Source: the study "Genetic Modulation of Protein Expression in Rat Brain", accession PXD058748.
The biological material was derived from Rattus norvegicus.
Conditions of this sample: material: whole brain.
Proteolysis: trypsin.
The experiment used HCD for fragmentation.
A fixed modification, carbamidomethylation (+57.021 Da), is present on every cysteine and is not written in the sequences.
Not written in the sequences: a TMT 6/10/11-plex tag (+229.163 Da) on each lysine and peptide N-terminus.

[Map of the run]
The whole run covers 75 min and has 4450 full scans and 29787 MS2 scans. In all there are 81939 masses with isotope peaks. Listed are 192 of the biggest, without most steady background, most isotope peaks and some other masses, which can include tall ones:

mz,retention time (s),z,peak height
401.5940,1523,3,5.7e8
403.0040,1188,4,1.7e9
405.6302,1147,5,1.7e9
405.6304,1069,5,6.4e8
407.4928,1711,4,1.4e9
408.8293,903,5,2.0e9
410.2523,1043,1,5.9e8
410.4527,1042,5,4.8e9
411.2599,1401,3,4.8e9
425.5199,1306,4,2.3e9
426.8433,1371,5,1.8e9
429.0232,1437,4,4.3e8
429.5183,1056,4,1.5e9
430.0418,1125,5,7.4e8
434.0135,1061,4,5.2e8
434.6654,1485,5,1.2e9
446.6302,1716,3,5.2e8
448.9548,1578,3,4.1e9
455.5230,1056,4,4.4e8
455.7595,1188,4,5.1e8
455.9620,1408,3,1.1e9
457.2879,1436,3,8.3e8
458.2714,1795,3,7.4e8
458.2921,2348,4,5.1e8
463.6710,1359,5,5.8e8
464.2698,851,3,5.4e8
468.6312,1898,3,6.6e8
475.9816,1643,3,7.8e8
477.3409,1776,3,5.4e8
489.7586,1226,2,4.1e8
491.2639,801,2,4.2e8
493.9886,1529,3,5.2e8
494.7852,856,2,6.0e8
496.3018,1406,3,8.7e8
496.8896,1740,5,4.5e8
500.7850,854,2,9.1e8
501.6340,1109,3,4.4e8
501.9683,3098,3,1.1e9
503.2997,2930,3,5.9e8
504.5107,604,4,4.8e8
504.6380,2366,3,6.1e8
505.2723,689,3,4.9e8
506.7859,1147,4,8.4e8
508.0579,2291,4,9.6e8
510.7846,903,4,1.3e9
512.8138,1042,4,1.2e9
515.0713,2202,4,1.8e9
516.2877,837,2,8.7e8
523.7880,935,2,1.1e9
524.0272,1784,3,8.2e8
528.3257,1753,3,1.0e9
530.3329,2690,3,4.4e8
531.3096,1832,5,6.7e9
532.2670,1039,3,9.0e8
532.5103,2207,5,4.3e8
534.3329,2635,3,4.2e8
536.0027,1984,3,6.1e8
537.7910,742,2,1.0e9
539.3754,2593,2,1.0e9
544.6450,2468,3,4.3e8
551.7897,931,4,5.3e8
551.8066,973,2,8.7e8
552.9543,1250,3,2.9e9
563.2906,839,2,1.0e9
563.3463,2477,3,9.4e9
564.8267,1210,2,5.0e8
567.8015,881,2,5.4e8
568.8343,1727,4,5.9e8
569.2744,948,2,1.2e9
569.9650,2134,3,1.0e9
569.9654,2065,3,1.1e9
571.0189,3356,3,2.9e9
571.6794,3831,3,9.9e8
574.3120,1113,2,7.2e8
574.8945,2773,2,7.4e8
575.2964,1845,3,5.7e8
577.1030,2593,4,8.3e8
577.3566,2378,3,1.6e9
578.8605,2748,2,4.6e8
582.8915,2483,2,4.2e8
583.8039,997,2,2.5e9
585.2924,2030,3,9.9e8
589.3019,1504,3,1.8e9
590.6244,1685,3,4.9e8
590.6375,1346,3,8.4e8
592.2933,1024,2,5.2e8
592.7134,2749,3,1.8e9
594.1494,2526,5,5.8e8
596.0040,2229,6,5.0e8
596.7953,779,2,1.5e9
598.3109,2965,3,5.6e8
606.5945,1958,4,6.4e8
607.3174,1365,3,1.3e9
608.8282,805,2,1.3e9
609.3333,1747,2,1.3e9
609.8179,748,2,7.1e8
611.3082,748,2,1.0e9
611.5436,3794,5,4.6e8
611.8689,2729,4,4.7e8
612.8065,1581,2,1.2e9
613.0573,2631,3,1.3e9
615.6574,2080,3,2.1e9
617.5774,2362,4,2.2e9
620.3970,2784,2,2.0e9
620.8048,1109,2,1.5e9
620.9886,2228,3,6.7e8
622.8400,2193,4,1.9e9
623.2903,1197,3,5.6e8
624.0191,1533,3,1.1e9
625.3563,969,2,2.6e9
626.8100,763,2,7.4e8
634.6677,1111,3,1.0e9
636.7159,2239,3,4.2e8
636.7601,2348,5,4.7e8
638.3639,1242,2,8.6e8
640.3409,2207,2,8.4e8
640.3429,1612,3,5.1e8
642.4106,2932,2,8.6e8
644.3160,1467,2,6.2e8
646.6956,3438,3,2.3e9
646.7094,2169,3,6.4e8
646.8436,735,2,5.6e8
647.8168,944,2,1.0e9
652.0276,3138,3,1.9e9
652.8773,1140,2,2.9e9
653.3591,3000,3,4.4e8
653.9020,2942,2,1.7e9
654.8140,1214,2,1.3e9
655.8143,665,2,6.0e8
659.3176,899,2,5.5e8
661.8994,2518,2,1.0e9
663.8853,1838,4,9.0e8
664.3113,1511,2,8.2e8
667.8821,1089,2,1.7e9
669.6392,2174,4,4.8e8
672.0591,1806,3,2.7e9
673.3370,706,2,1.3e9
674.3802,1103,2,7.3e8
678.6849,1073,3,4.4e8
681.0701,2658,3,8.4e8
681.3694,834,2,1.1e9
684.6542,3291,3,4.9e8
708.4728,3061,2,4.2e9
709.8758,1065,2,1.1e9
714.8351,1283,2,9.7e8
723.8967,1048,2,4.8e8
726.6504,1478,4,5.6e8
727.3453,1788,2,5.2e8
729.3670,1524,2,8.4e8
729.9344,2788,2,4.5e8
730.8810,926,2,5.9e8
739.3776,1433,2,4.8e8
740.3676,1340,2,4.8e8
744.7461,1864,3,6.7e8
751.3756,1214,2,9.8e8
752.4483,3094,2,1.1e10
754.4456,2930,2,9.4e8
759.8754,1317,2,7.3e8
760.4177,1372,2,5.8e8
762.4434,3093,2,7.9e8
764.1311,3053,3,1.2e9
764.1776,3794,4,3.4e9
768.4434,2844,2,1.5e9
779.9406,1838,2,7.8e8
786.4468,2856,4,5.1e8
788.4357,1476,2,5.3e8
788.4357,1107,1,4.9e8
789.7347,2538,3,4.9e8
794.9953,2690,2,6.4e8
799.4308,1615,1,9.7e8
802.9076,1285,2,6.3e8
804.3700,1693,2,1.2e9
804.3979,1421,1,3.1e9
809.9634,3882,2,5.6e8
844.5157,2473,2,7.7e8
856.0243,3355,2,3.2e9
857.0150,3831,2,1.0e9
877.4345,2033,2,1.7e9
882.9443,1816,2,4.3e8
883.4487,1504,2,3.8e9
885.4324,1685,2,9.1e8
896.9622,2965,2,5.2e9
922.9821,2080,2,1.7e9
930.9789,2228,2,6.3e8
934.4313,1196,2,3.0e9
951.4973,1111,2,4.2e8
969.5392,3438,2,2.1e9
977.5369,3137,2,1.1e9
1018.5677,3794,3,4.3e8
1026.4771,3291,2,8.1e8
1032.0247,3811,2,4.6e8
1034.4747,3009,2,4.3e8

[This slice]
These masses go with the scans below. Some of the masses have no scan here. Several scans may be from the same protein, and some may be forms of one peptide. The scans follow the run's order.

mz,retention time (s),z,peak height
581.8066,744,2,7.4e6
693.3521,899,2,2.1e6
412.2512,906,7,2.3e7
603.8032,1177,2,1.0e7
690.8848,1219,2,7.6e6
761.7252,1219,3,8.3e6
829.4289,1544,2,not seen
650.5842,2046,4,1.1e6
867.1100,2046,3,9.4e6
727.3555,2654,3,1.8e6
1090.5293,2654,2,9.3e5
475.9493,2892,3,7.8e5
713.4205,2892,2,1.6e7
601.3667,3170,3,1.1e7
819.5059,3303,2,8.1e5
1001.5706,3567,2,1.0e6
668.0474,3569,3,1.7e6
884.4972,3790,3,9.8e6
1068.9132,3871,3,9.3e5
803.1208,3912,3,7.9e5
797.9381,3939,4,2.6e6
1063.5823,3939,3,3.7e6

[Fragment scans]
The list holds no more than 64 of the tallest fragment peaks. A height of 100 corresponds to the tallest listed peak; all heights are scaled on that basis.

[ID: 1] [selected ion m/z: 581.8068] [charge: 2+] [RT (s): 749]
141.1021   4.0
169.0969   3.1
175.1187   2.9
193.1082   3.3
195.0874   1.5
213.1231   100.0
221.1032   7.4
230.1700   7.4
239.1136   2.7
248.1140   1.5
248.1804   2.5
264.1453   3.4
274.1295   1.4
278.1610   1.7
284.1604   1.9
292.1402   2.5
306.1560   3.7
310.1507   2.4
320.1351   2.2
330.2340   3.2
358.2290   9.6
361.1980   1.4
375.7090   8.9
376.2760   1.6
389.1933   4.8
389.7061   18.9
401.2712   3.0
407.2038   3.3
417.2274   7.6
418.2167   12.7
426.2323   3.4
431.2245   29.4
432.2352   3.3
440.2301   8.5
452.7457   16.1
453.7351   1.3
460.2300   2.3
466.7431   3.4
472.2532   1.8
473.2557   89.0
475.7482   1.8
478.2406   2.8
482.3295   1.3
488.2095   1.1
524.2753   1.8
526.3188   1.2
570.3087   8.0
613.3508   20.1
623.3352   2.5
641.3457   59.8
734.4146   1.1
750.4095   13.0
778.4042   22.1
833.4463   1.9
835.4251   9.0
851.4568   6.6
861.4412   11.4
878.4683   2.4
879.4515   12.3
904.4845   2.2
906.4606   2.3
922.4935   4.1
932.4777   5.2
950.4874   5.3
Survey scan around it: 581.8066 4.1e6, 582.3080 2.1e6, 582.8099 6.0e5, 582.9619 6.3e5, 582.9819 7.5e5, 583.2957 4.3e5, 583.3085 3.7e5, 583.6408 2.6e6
First choice: QDPAHTAPP (secure)
Source protein: Protein phosphatase 1 regulatory subunit 14A (Ppp1r14a, Q99MC0)
Matched peaks: y2 at 213.1231, y3 at 284.1604, b1 at 358.2290, b2 at 473.2557, b3 at 570.3087, b4 at 641.3457, b5 at 778.4042, b5++ at 389.7061, b6 at 879.4515, b6++ at 440.2301, b7 at 950.4874, b7++ at 475.7482, b8++ at 524.2753, b4-H2O at 623.3352, b6-H2O at 861.4412, b6-H2O++ at 431.2245, b7-H2O at 932.4777, b7-H2O++ at 466.7431, a1 at 330.2340, a4 at 613.3508, a5 at 750.4095, a6 at 851.4568, a7 at 922.4935, int. PA-CO at 141.1021, int. PA at 169.0969, int. HT-H2O at 221.1032, int. HT at 239.1136, int. AHT-H2O at 292.1402, int. PAH at 306.1560, int. AHT at 310.1507, int. PAHT at 407.2038, int. PAHTA at 478.2406, cleaved tag at 230.1700

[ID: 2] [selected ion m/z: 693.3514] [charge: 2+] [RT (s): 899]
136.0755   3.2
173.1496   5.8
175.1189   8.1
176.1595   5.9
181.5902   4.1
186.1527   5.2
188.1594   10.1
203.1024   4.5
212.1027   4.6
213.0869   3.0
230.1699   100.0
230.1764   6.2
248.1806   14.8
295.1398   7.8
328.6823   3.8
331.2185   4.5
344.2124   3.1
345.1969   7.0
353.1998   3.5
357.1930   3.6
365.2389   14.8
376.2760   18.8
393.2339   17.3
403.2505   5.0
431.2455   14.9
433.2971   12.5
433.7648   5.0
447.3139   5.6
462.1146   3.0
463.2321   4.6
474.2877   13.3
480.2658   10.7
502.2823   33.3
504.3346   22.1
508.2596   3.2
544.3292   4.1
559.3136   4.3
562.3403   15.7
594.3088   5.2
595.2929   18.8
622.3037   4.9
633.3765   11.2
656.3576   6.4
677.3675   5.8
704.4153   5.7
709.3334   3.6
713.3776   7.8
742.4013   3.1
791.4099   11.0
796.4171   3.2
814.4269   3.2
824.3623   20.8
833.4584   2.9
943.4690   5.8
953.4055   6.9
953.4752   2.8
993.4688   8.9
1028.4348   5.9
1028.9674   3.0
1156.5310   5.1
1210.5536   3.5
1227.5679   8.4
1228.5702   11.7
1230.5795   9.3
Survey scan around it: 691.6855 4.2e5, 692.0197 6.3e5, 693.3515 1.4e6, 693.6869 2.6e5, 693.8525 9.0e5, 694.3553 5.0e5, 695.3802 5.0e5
First choice: YSDNDEGK (secure)
Source protein: Solute carrier family 25 member 3 (Tmpo, A0A8I6AFR4)
Matched peaks: y1 at 376.2760, y2 at 433.2971, y3 at 562.3403, y4 at 677.3675, y5 at 791.4099, y7 at 993.4688, b1 at 393.2339, b2 at 480.2658, b3 at 595.2929, b4 at 709.3334, b5 at 824.3623, b6 at 953.4055, y3-H2O at 544.3292, a1 at 365.2389, Y immonium at 136.0755, cleaved tag at 230.1699

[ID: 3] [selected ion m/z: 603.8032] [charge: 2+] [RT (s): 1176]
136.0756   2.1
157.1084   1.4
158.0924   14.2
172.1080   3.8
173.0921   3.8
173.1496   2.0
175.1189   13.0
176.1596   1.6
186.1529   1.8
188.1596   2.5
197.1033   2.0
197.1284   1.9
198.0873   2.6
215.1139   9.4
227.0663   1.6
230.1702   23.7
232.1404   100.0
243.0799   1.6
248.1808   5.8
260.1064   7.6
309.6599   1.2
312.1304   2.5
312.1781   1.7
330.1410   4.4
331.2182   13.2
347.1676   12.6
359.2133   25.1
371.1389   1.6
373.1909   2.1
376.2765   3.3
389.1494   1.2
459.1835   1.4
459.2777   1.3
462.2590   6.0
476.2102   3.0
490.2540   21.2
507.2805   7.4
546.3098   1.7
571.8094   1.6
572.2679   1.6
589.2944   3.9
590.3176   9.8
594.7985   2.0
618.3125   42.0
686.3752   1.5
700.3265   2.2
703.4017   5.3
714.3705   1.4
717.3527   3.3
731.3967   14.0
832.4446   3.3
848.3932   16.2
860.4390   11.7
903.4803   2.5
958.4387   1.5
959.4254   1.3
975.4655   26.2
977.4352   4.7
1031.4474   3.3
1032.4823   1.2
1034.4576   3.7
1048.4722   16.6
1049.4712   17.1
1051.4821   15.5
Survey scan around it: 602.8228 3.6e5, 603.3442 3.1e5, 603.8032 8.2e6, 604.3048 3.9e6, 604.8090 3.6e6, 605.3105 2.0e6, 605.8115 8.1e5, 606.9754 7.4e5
First choice: EMQLEDGR (secure)
Source protein: von Willebrand factor A domain-containing protein 8 (Vwa8, A0A0G2K3W1)
Matched peaks: y1 at 175.1189, y2 at 232.1404, y3 at 347.1676, y4 at 476.2102, y5 at 589.2944, y6 at 717.3527, y7 at 848.3932, b1 at 359.2133, b2 at 490.2540, b3 at 618.3125, b4 at 731.3967, b5 at 860.4390, b6 at 975.4655, b7 at 1032.4823, y1-H2O at 157.1084, y1-NH3 at 158.0924, y2-NH3 at 215.1139, y3-NH3 at 330.1410, y4-NH3 at 459.1835, y5-NH3 at 572.2679, y6-NH3 at 700.3265, b4-NH3 at 714.3705, b6-NH3 at 958.4387, a1 at 331.2182, a2 at 462.2590, a3 at 590.3176, a4 at 703.4017, a5 at 832.4446, precursor-H2O++ at 594.7985, int. MQ at 260.1064, int. MQL at 373.1909, cleaved tag at 230.1702

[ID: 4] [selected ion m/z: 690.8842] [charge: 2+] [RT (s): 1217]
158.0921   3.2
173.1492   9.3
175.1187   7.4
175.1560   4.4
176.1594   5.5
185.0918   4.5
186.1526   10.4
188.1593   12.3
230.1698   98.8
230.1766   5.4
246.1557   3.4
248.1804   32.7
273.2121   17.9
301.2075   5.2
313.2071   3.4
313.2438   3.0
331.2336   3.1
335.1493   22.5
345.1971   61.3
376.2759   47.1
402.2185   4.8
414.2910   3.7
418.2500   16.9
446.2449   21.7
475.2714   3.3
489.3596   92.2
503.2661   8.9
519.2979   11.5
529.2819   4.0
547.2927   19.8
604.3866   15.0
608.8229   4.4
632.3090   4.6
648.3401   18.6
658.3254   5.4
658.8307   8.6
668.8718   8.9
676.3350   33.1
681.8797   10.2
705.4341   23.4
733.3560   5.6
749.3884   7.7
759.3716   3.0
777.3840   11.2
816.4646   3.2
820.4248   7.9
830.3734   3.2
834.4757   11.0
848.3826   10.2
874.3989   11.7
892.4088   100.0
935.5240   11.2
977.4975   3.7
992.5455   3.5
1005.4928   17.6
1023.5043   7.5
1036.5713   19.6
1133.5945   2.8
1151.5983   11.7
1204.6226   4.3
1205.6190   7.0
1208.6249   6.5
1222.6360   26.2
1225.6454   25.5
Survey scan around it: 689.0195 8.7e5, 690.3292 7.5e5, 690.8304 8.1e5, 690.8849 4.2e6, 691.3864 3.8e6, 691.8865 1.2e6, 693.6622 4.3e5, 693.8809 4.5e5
First choice: DTTETDLK (secure)
Source protein: von Willebrand factor A domain-containing protein 8 (Vwa8, A0A0G2K3W1)
Matched peaks: y1 at 376.2759, y2 at 489.3596, y3 at 604.3866, y4 at 705.4341, y5 at 834.4757, y6 at 935.5240, y7 at 1036.5713, b1 at 345.1971, b2 at 446.2449, b3 at 547.2927, b4 at 676.3350, b5 at 777.3840, b6 at 892.4088, b7 at 1005.4928, y5-H2O at 816.4646, b3-H2O at 529.2819, b4-H2O at 658.3254, b5-H2O at 759.3716, b6-H2O at 874.3989, a2 at 418.2500, a3 at 519.2979, a4 at 648.3401, a5 at 749.3884, a7 at 977.4975, precursor-H2O++ at 681.8797, cleaved tag at 230.1698

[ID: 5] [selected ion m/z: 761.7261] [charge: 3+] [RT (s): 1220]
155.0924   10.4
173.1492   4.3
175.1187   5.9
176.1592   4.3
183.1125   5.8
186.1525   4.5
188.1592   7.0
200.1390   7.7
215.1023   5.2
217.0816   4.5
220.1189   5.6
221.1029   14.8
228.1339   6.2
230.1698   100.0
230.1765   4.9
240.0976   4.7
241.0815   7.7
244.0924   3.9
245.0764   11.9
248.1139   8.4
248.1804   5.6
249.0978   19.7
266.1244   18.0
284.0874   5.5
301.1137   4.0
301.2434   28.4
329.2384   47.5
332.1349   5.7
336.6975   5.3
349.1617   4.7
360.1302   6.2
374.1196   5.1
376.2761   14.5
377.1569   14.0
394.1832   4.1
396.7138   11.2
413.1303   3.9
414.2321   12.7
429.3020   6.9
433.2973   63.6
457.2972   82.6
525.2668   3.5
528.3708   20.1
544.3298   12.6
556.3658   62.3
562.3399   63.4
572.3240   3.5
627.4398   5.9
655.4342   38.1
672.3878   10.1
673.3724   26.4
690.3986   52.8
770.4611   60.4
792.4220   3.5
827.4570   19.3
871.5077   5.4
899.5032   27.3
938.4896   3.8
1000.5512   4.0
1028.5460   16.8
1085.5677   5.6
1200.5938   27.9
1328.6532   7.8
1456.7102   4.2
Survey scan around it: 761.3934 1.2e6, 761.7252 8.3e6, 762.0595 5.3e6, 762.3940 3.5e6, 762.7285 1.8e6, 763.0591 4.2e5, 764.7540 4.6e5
First choice: VQVVDEEGDQQHQEGK (secure)
Source protein: Sp3 transcription factor (Sp3, A0A8I6A0B6)
Matched peaks: y1 at 376.2761, y2 at 433.2973, y3 at 562.3399, y4 at 690.3986, y5 at 827.4570, y5++ at 414.2321, b1 at 329.2384, b2 at 457.2972, b3 at 556.3658, b4 at 655.4342, b5 at 770.4611, b6 at 899.5032, b7 at 1028.5460, b8 at 1085.5677, b9 at 1200.5938, b10 at 1328.6532, b11 at 1456.7102, y3-H2O at 544.3298, y4-H2O at 672.3878, y4-NH3 at 673.3724, y4-H2O++ at 336.6975, y6-NH3 at 938.4896, a1 at 301.2434, a2 at 429.3020, a3 at 528.3708, a4 at 627.4398, a6 at 871.5077, a7 at 1000.5512, int. QV-CO at 200.1390, int. VD at 215.1023, int. DE-CO at 217.0816, int. QV at 228.1339, int. DQ at 244.0924, int. DE at 245.0764, int. QH at 266.1244, int. GDQ at 301.1137, int. DEE at 374.1196, int. QQH at 394.1832, cleaved tag at 230.1698

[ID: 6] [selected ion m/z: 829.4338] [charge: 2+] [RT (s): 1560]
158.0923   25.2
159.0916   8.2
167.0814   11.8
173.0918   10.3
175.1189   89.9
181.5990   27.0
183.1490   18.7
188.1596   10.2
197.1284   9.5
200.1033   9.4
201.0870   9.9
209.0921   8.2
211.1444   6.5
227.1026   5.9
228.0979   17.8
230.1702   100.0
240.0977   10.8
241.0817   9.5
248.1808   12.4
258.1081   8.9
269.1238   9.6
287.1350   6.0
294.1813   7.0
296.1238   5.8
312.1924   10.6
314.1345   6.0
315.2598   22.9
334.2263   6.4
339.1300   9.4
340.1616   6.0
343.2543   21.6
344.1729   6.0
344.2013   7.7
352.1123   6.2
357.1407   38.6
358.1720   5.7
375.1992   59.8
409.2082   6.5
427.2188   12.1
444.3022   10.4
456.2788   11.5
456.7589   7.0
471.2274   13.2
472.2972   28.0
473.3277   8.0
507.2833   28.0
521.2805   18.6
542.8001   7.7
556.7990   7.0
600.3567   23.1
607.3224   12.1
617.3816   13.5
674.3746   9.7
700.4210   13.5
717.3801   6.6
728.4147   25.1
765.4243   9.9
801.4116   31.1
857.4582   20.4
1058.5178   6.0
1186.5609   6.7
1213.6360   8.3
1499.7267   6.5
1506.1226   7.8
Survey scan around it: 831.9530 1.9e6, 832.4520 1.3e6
First choice: LEQQEPLTDAER (secure)
Source protein: Tight junction associated protein 1 (Tjap1, A0A8I6GDP5)
Matched peaks: y1 at 175.1189, y3 at 375.1992, y7 at 801.4116, y9 at 1058.5178, y10 at 1186.5609, b1 at 343.2543, b2 at 472.2972, b3 at 600.3567, b4 at 728.4147, b5 at 857.4582, y1-NH3 at 158.0923, y2-NH3 at 287.1350, y3-NH3 at 358.1720, y6-NH3++ at 344.1729, a1 at 315.2598, a2 at 444.3022, a4 at 700.4210, int. PLT-H2O at 294.1813, int. PLT at 312.1924, int. PLTD at 427.2188, cleaved tag at 230.1702

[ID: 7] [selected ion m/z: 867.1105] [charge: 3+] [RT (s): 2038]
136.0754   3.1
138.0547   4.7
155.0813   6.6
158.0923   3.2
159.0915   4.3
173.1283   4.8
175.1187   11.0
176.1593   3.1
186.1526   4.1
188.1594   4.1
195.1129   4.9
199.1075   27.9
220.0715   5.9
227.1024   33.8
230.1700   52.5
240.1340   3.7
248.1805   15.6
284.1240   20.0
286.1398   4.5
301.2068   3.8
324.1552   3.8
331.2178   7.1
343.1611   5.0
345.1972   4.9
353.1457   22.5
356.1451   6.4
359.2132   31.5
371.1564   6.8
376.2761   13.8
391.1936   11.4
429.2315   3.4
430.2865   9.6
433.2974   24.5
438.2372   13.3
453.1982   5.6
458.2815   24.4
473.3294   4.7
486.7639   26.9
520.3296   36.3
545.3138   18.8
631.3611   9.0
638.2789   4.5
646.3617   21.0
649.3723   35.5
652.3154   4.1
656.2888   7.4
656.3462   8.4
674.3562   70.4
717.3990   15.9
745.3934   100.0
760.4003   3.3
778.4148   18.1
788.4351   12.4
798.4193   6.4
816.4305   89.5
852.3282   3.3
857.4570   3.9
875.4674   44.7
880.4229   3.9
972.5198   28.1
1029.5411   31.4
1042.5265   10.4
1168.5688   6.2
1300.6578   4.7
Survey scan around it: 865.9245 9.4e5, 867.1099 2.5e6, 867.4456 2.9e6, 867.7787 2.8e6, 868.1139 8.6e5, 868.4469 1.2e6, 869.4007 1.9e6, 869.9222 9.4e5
First choice: EVSEAAPEGSLGDVGPPEESGK (secure)
Source protein: G1 to S phase transition 2 (Gspt2, A0A096MJE3)
Matched peaks: y1 at 376.2761, y2 at 433.2974, y3 at 520.3296, y4 at 649.3723, y5 at 778.4148, y6 at 875.4674, y6++ at 438.2372, y7 at 972.5198, y7++ at 486.7639, y8 at 1029.5411, y11 at 1300.6578, b1 at 359.2132, b2 at 458.2815, b3 at 545.3138, b4 at 674.3562, b5 at 745.3934, b6 at 816.4305, b8 at 1042.5265, y4-H2O at 631.3611, y5-H2O at 760.4003, y6-H2O at 857.4570, y6-H2O++ at 429.2315, b4-H2O at 656.3462, b6-H2O at 798.4193, b10-H2O at 1168.5688, a1 at 331.2178, a2 at 430.2865, a4 at 646.3617, a5 at 717.3990, a6 at 788.4351, int. GP at 155.0813, int. PP at 195.1129, int. PE-CO at 199.1075, int. PE at 227.1024, int. AAP at 240.1340, int. PEG at 284.1240, int. LGD at 286.1398, int. PPE at 324.1552, int. PEE at 356.1451, int. PEGS at 371.1564, int. PPEE at 453.1982, cleaved tag at 230.1700

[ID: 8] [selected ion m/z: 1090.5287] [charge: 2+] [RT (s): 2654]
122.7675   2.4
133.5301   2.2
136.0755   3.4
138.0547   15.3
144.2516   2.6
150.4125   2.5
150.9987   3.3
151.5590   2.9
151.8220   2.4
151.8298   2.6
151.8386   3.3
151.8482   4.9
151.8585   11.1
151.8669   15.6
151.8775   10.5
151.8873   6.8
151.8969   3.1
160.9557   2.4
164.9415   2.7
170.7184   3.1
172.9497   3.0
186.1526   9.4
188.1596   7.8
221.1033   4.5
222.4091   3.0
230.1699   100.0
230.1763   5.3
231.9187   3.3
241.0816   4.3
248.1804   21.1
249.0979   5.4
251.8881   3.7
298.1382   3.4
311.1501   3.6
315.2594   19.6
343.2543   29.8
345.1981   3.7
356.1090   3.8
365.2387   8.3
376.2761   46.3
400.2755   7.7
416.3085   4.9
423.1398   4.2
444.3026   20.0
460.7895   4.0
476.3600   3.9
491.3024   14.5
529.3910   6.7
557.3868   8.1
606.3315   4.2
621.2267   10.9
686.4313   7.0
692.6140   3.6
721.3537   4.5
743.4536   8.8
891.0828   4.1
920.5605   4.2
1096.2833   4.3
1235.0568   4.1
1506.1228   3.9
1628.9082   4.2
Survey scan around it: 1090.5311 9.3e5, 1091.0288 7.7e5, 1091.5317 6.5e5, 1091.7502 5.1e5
First choice: LTLEGLEEDDDDDDK (secure)
Source protein: Glycerophosphocholine phosphodiesterase GPCPD1 (Gpcpd1, Q80VJ4)
Matched peaks: y1 at 376.2761, y2 at 491.3024, y3 at 606.3315, y4 at 721.3537, b1 at 343.2543, b2 at 444.3026, b3 at 557.3868, b4 at 686.4313, b5 at 743.4536, a1 at 315.2594, a2 at 416.3085, a3 at 529.3910, cleaved tag at 230.1699

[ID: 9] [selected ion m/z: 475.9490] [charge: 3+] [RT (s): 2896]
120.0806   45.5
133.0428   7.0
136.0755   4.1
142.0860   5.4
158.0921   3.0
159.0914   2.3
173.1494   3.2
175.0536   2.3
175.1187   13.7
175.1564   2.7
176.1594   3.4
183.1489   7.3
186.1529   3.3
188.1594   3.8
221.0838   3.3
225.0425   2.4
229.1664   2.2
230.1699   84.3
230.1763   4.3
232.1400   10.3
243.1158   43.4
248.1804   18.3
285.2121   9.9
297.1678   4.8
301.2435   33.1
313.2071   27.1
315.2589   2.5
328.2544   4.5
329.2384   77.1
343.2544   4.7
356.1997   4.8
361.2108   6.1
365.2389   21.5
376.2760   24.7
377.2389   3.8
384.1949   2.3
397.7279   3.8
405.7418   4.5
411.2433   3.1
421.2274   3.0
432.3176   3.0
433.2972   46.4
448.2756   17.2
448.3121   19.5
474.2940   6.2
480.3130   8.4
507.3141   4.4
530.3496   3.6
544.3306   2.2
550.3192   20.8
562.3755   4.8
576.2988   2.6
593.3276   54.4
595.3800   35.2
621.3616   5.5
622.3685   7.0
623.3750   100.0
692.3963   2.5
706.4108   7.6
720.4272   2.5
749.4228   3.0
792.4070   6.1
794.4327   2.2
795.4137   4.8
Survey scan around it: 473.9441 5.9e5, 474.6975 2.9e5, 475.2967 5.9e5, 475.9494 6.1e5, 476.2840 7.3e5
First choice: VFFPLCGK (secure)
Source protein: Thiopurine S-methyltransferase (Tpmt, Q9Z0T0)
Matched peaks: y1 at 376.2760, y2 at 433.2972, y3 at 593.3276, y3++ at 297.1678, y4 at 706.4108, b1 at 329.2384, b3 at 623.3750, b4 at 720.4272, y3-NH3 at 576.2988, a1 at 301.2435, a2 at 448.3121, a3 at 595.3800, F immonium at 120.0806, C(cam) immonium at 133.0428, cleaved tag at 230.1699

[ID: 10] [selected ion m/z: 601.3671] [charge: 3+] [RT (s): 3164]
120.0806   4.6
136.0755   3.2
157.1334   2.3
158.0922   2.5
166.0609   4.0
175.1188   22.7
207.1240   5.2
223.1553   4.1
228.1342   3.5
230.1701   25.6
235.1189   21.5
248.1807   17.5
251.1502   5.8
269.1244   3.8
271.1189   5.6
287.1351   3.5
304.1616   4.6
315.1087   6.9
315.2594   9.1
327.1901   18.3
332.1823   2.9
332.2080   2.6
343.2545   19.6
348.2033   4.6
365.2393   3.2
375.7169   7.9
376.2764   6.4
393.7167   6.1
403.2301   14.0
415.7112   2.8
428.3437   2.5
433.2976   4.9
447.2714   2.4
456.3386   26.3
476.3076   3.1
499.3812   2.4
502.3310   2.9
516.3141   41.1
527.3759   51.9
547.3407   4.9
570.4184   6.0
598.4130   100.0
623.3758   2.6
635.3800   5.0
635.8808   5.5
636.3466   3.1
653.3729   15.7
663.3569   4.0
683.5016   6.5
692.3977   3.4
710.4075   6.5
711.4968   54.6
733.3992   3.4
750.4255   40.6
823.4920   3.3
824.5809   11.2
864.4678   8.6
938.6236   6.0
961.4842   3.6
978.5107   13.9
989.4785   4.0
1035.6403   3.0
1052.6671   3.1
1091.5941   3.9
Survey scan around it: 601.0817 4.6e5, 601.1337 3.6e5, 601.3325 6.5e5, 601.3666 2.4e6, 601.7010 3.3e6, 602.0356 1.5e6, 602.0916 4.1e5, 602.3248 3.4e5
First choice: LLAALLNNPHLVER (secure)
Source protein: RCG63619 (Ncbp2as2, A6IRV0)
Matched peaks: y1 at 175.1188, y2 at 304.1616, y3 at 403.2301, y4 at 516.3141, y5 at 653.3729, y5++ at 327.1901, y6 at 750.4255, y6++ at 375.7169, y7 at 864.4678, y8 at 978.5107, y9 at 1091.5941, b1 at 343.2545, b2 at 456.3386, b3 at 527.3759, b4 at 598.4130, b5 at 711.4968, b6 at 824.5809, b7 at 938.6236, b8 at 1052.6671, y1-NH3 at 158.0922, y2-NH3 at 287.1351, y5-NH3 at 636.3466, y6-NH3 at 733.3992, y8-NH3 at 961.4842, b8-NH3 at 1035.6403, b10-NH3++ at 635.3800, a1 at 315.2594, a2 at 428.3437, a3 at 499.3812, a4 at 570.4184, a5 at 683.5016, int. PH-CO at 207.1240, int. HL-CO at 223.1553, int. LN at 228.1342, int. PH at 235.1189, int. HL at 251.1502, int. PHL at 348.2033, int. PHLV at 447.2714, cleaved tag at 230.1701, b10-NH3++ isotope at 635.8808

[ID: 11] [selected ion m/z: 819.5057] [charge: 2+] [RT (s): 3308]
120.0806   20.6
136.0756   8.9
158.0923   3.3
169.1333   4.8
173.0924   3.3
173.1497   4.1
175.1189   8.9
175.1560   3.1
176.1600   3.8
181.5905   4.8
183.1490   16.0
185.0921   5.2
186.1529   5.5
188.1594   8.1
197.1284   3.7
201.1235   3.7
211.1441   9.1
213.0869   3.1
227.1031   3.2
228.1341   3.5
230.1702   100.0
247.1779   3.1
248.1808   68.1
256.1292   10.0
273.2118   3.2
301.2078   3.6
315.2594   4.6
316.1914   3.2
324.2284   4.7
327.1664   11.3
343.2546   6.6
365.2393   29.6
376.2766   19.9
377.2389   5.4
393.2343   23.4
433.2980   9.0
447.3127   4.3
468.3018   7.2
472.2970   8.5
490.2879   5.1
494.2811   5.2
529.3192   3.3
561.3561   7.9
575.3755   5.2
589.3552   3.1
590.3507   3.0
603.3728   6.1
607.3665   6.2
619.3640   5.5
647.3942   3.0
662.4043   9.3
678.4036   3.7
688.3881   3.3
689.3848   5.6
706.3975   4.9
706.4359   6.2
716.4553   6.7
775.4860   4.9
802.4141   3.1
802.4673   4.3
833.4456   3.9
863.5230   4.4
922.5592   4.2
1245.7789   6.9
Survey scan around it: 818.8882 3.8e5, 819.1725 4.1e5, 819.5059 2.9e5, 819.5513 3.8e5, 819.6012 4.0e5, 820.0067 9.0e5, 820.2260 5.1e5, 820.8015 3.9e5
First choice: YPILFLTQGK (secure)
Source protein: Glycerophosphocholine phosphodiesterase GPCPD1 (Gpcpd1, Q80VJ4)
Matched peaks: y1 at 376.2766, y2 at 433.2980, y3 at 561.3561, y4 at 662.4043, y5 at 775.4860, y6 at 922.5592, y9 at 1245.7789, b1 at 393.2343, b2 at 490.2879, b3 at 603.3728, b4 at 716.4553, b5 at 863.5230, a1 at 365.2393, a3 at 575.3755, int. PIL at 324.2284, F immonium at 120.0806, Y immonium at 136.0756, cleaved tag at 230.1702

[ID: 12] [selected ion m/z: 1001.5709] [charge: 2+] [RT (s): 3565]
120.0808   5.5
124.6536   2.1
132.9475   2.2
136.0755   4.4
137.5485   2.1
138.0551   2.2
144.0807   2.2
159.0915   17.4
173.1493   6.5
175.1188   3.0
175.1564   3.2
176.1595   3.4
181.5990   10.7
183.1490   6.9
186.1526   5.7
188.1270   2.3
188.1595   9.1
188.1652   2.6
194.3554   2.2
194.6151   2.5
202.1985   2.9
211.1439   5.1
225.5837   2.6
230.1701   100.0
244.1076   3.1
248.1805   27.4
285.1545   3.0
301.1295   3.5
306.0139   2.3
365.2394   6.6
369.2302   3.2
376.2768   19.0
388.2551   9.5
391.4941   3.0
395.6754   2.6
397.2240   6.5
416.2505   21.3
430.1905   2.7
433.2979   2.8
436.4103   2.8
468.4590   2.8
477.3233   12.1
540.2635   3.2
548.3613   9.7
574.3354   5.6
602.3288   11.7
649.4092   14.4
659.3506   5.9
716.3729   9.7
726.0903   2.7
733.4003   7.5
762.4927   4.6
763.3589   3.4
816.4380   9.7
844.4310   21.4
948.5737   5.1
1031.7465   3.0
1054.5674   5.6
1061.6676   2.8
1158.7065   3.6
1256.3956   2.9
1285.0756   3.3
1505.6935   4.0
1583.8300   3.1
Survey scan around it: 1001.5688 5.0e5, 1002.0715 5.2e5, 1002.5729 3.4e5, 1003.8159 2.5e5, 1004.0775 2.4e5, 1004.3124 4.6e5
First choice: WWGGQPLWITATK (secure)
Source protein: Autotaxin (Enpp2, Q64610)
Matched peaks: y1 at 376.2768, y2 at 477.3233, y3 at 548.3613, y4 at 649.4092, y5 at 762.4927, y6 at 948.5737, y8 at 1158.7065, b1 at 416.2505, b2 at 602.3288, b3 at 659.3506, b4 at 716.3729, b5 at 844.4310, b7 at 1054.5674, a1 at 388.2551, a2 at 574.3354, a5 at 816.4380, int. WGG at 301.1295, int. PLW at 397.2240, W immonium at 159.0915, cleaved tag at 230.1701

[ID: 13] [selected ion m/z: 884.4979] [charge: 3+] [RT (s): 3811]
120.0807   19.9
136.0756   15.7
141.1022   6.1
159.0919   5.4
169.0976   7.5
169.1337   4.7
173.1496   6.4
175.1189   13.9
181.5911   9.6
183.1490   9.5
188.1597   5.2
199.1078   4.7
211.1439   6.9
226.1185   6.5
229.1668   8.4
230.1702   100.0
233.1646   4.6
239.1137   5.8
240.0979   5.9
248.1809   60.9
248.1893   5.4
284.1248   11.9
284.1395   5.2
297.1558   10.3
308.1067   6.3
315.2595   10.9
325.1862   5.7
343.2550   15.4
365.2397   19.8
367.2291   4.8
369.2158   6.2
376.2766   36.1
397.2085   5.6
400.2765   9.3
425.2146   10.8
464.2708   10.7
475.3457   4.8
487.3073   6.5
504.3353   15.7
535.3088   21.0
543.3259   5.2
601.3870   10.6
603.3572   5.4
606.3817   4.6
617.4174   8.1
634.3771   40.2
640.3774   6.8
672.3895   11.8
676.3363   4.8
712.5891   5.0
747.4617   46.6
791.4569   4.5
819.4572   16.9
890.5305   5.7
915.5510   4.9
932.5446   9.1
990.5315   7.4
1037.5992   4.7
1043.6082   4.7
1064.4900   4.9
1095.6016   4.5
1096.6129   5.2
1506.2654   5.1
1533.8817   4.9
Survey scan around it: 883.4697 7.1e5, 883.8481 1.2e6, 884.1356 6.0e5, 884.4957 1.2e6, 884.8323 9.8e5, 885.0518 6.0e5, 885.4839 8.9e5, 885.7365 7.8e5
First choice: SFAVLPAQQQMALFCILQK (secure)
Source protein: Gasdermin E (Gsdme, F1MAG0)
Matched peaks: y1 at 376.2766, y2 at 504.3353, y3 at 617.4174, y5 at 890.5305, y6 at 1037.5992, b2 at 464.2708, b3 at 535.3088, b4 at 634.3771, b5 at 747.4617, b7 at 915.5510, b8 at 1043.6082, y2-NH3 at 487.3073, a4 at 606.3817, int. PAQ at 297.1558, int. PAQQ at 425.2146, F immonium at 120.0807, cleaved tag at 230.1702

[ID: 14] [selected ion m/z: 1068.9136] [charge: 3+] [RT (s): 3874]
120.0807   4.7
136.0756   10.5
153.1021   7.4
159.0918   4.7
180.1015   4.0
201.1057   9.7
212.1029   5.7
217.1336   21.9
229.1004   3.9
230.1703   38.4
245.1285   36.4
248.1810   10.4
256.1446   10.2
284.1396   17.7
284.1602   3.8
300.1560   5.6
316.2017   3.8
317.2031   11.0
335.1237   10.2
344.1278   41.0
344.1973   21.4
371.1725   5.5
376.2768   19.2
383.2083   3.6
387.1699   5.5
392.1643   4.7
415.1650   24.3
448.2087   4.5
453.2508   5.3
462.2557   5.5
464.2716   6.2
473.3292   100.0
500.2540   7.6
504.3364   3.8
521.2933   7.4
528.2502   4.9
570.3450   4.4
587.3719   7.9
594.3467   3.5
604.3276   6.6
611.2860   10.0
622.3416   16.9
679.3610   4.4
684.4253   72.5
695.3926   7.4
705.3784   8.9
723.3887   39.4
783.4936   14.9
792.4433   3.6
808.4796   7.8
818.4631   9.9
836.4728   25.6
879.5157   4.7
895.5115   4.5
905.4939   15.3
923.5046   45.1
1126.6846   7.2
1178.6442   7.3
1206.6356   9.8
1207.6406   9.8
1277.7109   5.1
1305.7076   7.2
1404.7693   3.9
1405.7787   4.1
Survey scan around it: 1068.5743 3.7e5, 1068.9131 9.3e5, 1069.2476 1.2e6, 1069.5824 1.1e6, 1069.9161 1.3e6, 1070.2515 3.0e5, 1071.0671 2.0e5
First choice: SFGTTISPWVVPMDALM(ox)PFVVPNPK (favoured) or SFGTTISPWVVPM(ox)DALMPFVVPNPK (outside chance)
The fragments leave the site open.
Source protein: Fumarylacetoacetase (Fah, P25093)
Matched peaks, assuming the first: y1 at 376.2768, y2 at 473.3292, y3 at 587.3719, y4 at 684.4253, y5 at 783.4936, y8 at 1126.6846, b1 at 317.2031, b2 at 464.2716, b3 at 521.2933, b4 at 622.3416, b5 at 723.3887, b6 at 836.4728, b7 at 923.5046, b9 at 1206.6356, b10 at 1305.7076, b11 at 1404.7693, y3-NH3 at 570.3450, b4-H2O at 604.3276, b5-H2O at 705.3784, b6-H2O at 818.4631, b7-H2O at 905.4939, a4 at 594.3467, a5 at 695.3926, a6 at 808.4796, a7 at 895.5115, a9 at 1178.6442, a10 at 1277.7109, int. PM-CO at 201.1057, int. PN at 212.1029, int. PF-CO at 217.1336, int. PM at 229.1004, int. PF at 245.1285, int. PW-CO at 256.1446, int. PW at 284.1396, int. DAL at 300.1560, int. PMD at 344.1278, int. PFV at 344.1973, int. SPW at 371.1725, int. PWV at 383.2083, int. M(ox)PF at 392.1643, int. PMDA at 415.1650, int. PMDAL at 528.2502, F immonium at 120.0807, W immonium at 159.0918, cleaved tag at 230.1703, b9 isotope at 1207.6406, b11 isotope at 1405.7787

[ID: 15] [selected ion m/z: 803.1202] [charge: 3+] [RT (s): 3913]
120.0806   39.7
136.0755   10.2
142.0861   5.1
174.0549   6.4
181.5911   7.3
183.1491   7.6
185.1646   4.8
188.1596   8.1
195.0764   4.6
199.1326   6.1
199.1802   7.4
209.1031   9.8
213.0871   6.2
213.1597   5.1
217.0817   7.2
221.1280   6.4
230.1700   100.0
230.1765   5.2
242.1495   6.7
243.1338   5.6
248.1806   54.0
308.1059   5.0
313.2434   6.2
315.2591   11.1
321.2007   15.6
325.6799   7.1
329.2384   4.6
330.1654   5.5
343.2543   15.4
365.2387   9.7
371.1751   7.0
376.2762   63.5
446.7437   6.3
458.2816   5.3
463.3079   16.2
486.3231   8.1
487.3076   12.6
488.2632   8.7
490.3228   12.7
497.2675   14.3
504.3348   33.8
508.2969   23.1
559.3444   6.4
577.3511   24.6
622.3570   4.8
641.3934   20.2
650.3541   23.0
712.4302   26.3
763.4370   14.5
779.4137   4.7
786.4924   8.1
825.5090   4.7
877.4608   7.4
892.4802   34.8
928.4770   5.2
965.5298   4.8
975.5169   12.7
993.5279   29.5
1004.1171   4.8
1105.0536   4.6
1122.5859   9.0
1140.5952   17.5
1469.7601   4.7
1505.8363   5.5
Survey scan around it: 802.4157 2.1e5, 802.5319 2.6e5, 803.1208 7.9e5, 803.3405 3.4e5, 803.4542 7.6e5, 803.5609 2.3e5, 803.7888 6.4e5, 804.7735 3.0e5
First choice: LFCLETFLSELIAHQK (secure)
Source protein: Interferon regulatory factor 6 (Predicted) (Irf6, A6JH20)
Matched peaks: y1 at 376.2762, y2 at 504.3348, y3 at 641.3934, y3++ at 321.2007, y4 at 712.4302, y5 at 825.5090, b1 at 343.2543, b2 at 490.3228, b3 at 650.3541, b4 at 763.4370, b5 at 892.4802, b6 at 993.5279, b7 at 1140.5952, b10 at 1469.7601, y2-H2O at 486.3231, y2-NH3 at 487.3076, b6-H2O at 975.5169, b7-H2O at 1122.5859, a1 at 315.2591, a3 at 622.3570, a6 at 965.5298, int. AH at 209.1031, int. SE at 217.0817, int. LE at 243.1338, int. FC at 308.1059, int. LSE at 330.1654, F immonium at 120.0806, cleaved tag at 230.1700

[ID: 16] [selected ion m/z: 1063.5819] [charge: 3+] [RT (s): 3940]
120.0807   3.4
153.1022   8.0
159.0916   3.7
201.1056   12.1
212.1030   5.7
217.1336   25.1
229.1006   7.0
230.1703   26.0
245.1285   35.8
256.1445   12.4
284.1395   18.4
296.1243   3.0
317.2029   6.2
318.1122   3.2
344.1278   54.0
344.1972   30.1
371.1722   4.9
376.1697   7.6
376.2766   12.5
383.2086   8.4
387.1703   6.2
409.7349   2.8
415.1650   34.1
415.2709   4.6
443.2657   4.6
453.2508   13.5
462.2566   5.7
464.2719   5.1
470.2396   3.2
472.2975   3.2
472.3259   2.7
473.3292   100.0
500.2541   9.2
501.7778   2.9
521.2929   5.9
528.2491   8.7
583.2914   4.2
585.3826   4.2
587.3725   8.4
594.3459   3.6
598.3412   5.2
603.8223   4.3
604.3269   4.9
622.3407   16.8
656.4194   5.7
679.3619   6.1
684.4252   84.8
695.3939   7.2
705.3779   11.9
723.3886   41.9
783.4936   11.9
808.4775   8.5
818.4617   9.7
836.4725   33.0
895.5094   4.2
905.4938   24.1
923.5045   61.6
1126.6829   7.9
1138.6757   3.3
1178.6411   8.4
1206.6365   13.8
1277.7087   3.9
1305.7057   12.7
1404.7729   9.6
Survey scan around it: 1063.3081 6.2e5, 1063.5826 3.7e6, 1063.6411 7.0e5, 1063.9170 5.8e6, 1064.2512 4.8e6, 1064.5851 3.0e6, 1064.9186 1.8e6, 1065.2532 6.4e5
First choice: SFGTTISPWVVPMDALMPFVVPNPK (secure)
Source protein: Fumarylacetoacetase (Fah, P25093)
Matched peaks: y1 at 376.2766, y2 at 473.3292, y3 at 587.3725, y4 at 684.4252, y5 at 783.4936, y8 at 1126.6829, b1 at 317.2029, b2 at 464.2719, b3 at 521.2929, b4 at 622.3407, b5 at 723.3886, b6 at 836.4725, b7 at 923.5045, b9 at 1206.6365, b10 at 1305.7057, b11 at 1404.7729, b4-H2O at 604.3269, b5-H2O at 705.3779, b6-H2O at 818.4617, b7-H2O at 905.4938, a4 at 594.3459, a5 at 695.3939, a6 at 808.4775, a7 at 895.5094, a9 at 1178.6411, a10 at 1277.7087, int. PM-CO at 201.1056, int. PN at 212.1030, int. PF-CO at 217.1336, int. PM at 229.1006, int. PF at 245.1285, int. PW-CO at 256.1445, int. PW at 284.1395, int. MDA at 318.1122, int. PMD at 344.1278, int. PFV at 344.1972, int. SPW at 371.1722, int. MPF at 376.1697, int. PWV at 383.2086, int. PMDA at 415.1650, int. PFVV at 443.2657, int. SPWV at 470.2396, int. PMDAL at 528.2491, F immonium at 120.0807, W immonium at 159.0916, cleaved tag at 230.1703

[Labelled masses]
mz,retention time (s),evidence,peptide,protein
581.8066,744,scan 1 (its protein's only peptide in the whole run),QDPAHTAPP,Ppp1r14a (rests on one peptide)
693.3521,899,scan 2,YSDNDEGK,Tmpo
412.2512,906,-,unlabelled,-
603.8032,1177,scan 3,EMQLEDGR,Vwa8
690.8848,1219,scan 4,DTTETDLK,Vwa8
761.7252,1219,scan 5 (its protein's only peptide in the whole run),VQVVDEEGDQQHQEGK,Sp3 (rests on one peptide)
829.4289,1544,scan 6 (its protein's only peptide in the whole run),LEQQEPLTDAER,Tjap1 (rests on one peptide)
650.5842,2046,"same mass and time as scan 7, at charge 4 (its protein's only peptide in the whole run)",EVSEAAPEGSLGDVGPPEESGK,Gspt2 (rests on one peptide)
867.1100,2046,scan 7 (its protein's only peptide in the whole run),EVSEAAPEGSLGDVGPPEESGK,Gspt2 (rests on one peptide)
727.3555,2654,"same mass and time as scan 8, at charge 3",LTLEGLEEDDDDDDK,Gpcpd1
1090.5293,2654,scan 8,LTLEGLEEDDDDDDK,Gpcpd1
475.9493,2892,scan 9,VFFPLCGK,Tpmt
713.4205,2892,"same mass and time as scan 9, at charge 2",VFFPLCGK,Tpmt
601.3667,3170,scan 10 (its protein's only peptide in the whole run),LLAALLNNPHLVER,Ncbp2as2 (rests on one peptide)
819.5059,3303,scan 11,YPILFLTQGK,Gpcpd1
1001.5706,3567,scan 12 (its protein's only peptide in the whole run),WWGGQPLWITATK,Enpp2 (rests on one peptide)
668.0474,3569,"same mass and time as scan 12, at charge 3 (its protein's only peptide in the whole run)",WWGGQPLWITATK,Enpp2 (rests on one peptide)
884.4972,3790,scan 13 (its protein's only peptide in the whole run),SFAVLPAQQQMALFCILQK,Gsdme (rests on one peptide)
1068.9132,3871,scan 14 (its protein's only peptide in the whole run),SFGTTISPWVVPMDALM(ox)PFVVPNPK (site uncertain),Fah (rests on one peptide)
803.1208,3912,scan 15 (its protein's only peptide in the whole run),LFCLETFLSELIAHQK,Irf6 (rests on one peptide)
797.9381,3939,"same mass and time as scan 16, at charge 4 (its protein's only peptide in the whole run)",SFGTTISPWVVPMDALMPFVVPNPK,Fah (rests on one peptide)
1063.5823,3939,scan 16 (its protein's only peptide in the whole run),SFGTTISPWVVPMDALMPFVVPNPK,Fah (rests on one peptide)

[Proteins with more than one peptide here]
- Scans 3 and 4: 2 peptides of von Willebrand factor A domain-containing protein 8 (Vwa8, A0A0G2K3W1). These scans cover residues 138-145 and 196-203 of its 1905 residues.
- Scans 8 and 11: 2 peptides of Glycerophosphocholine phosphodiesterase GPCPD1 (Gpcpd1, Q80VJ4). These scans cover residues 159-173 and 519-528 of its 672 residues.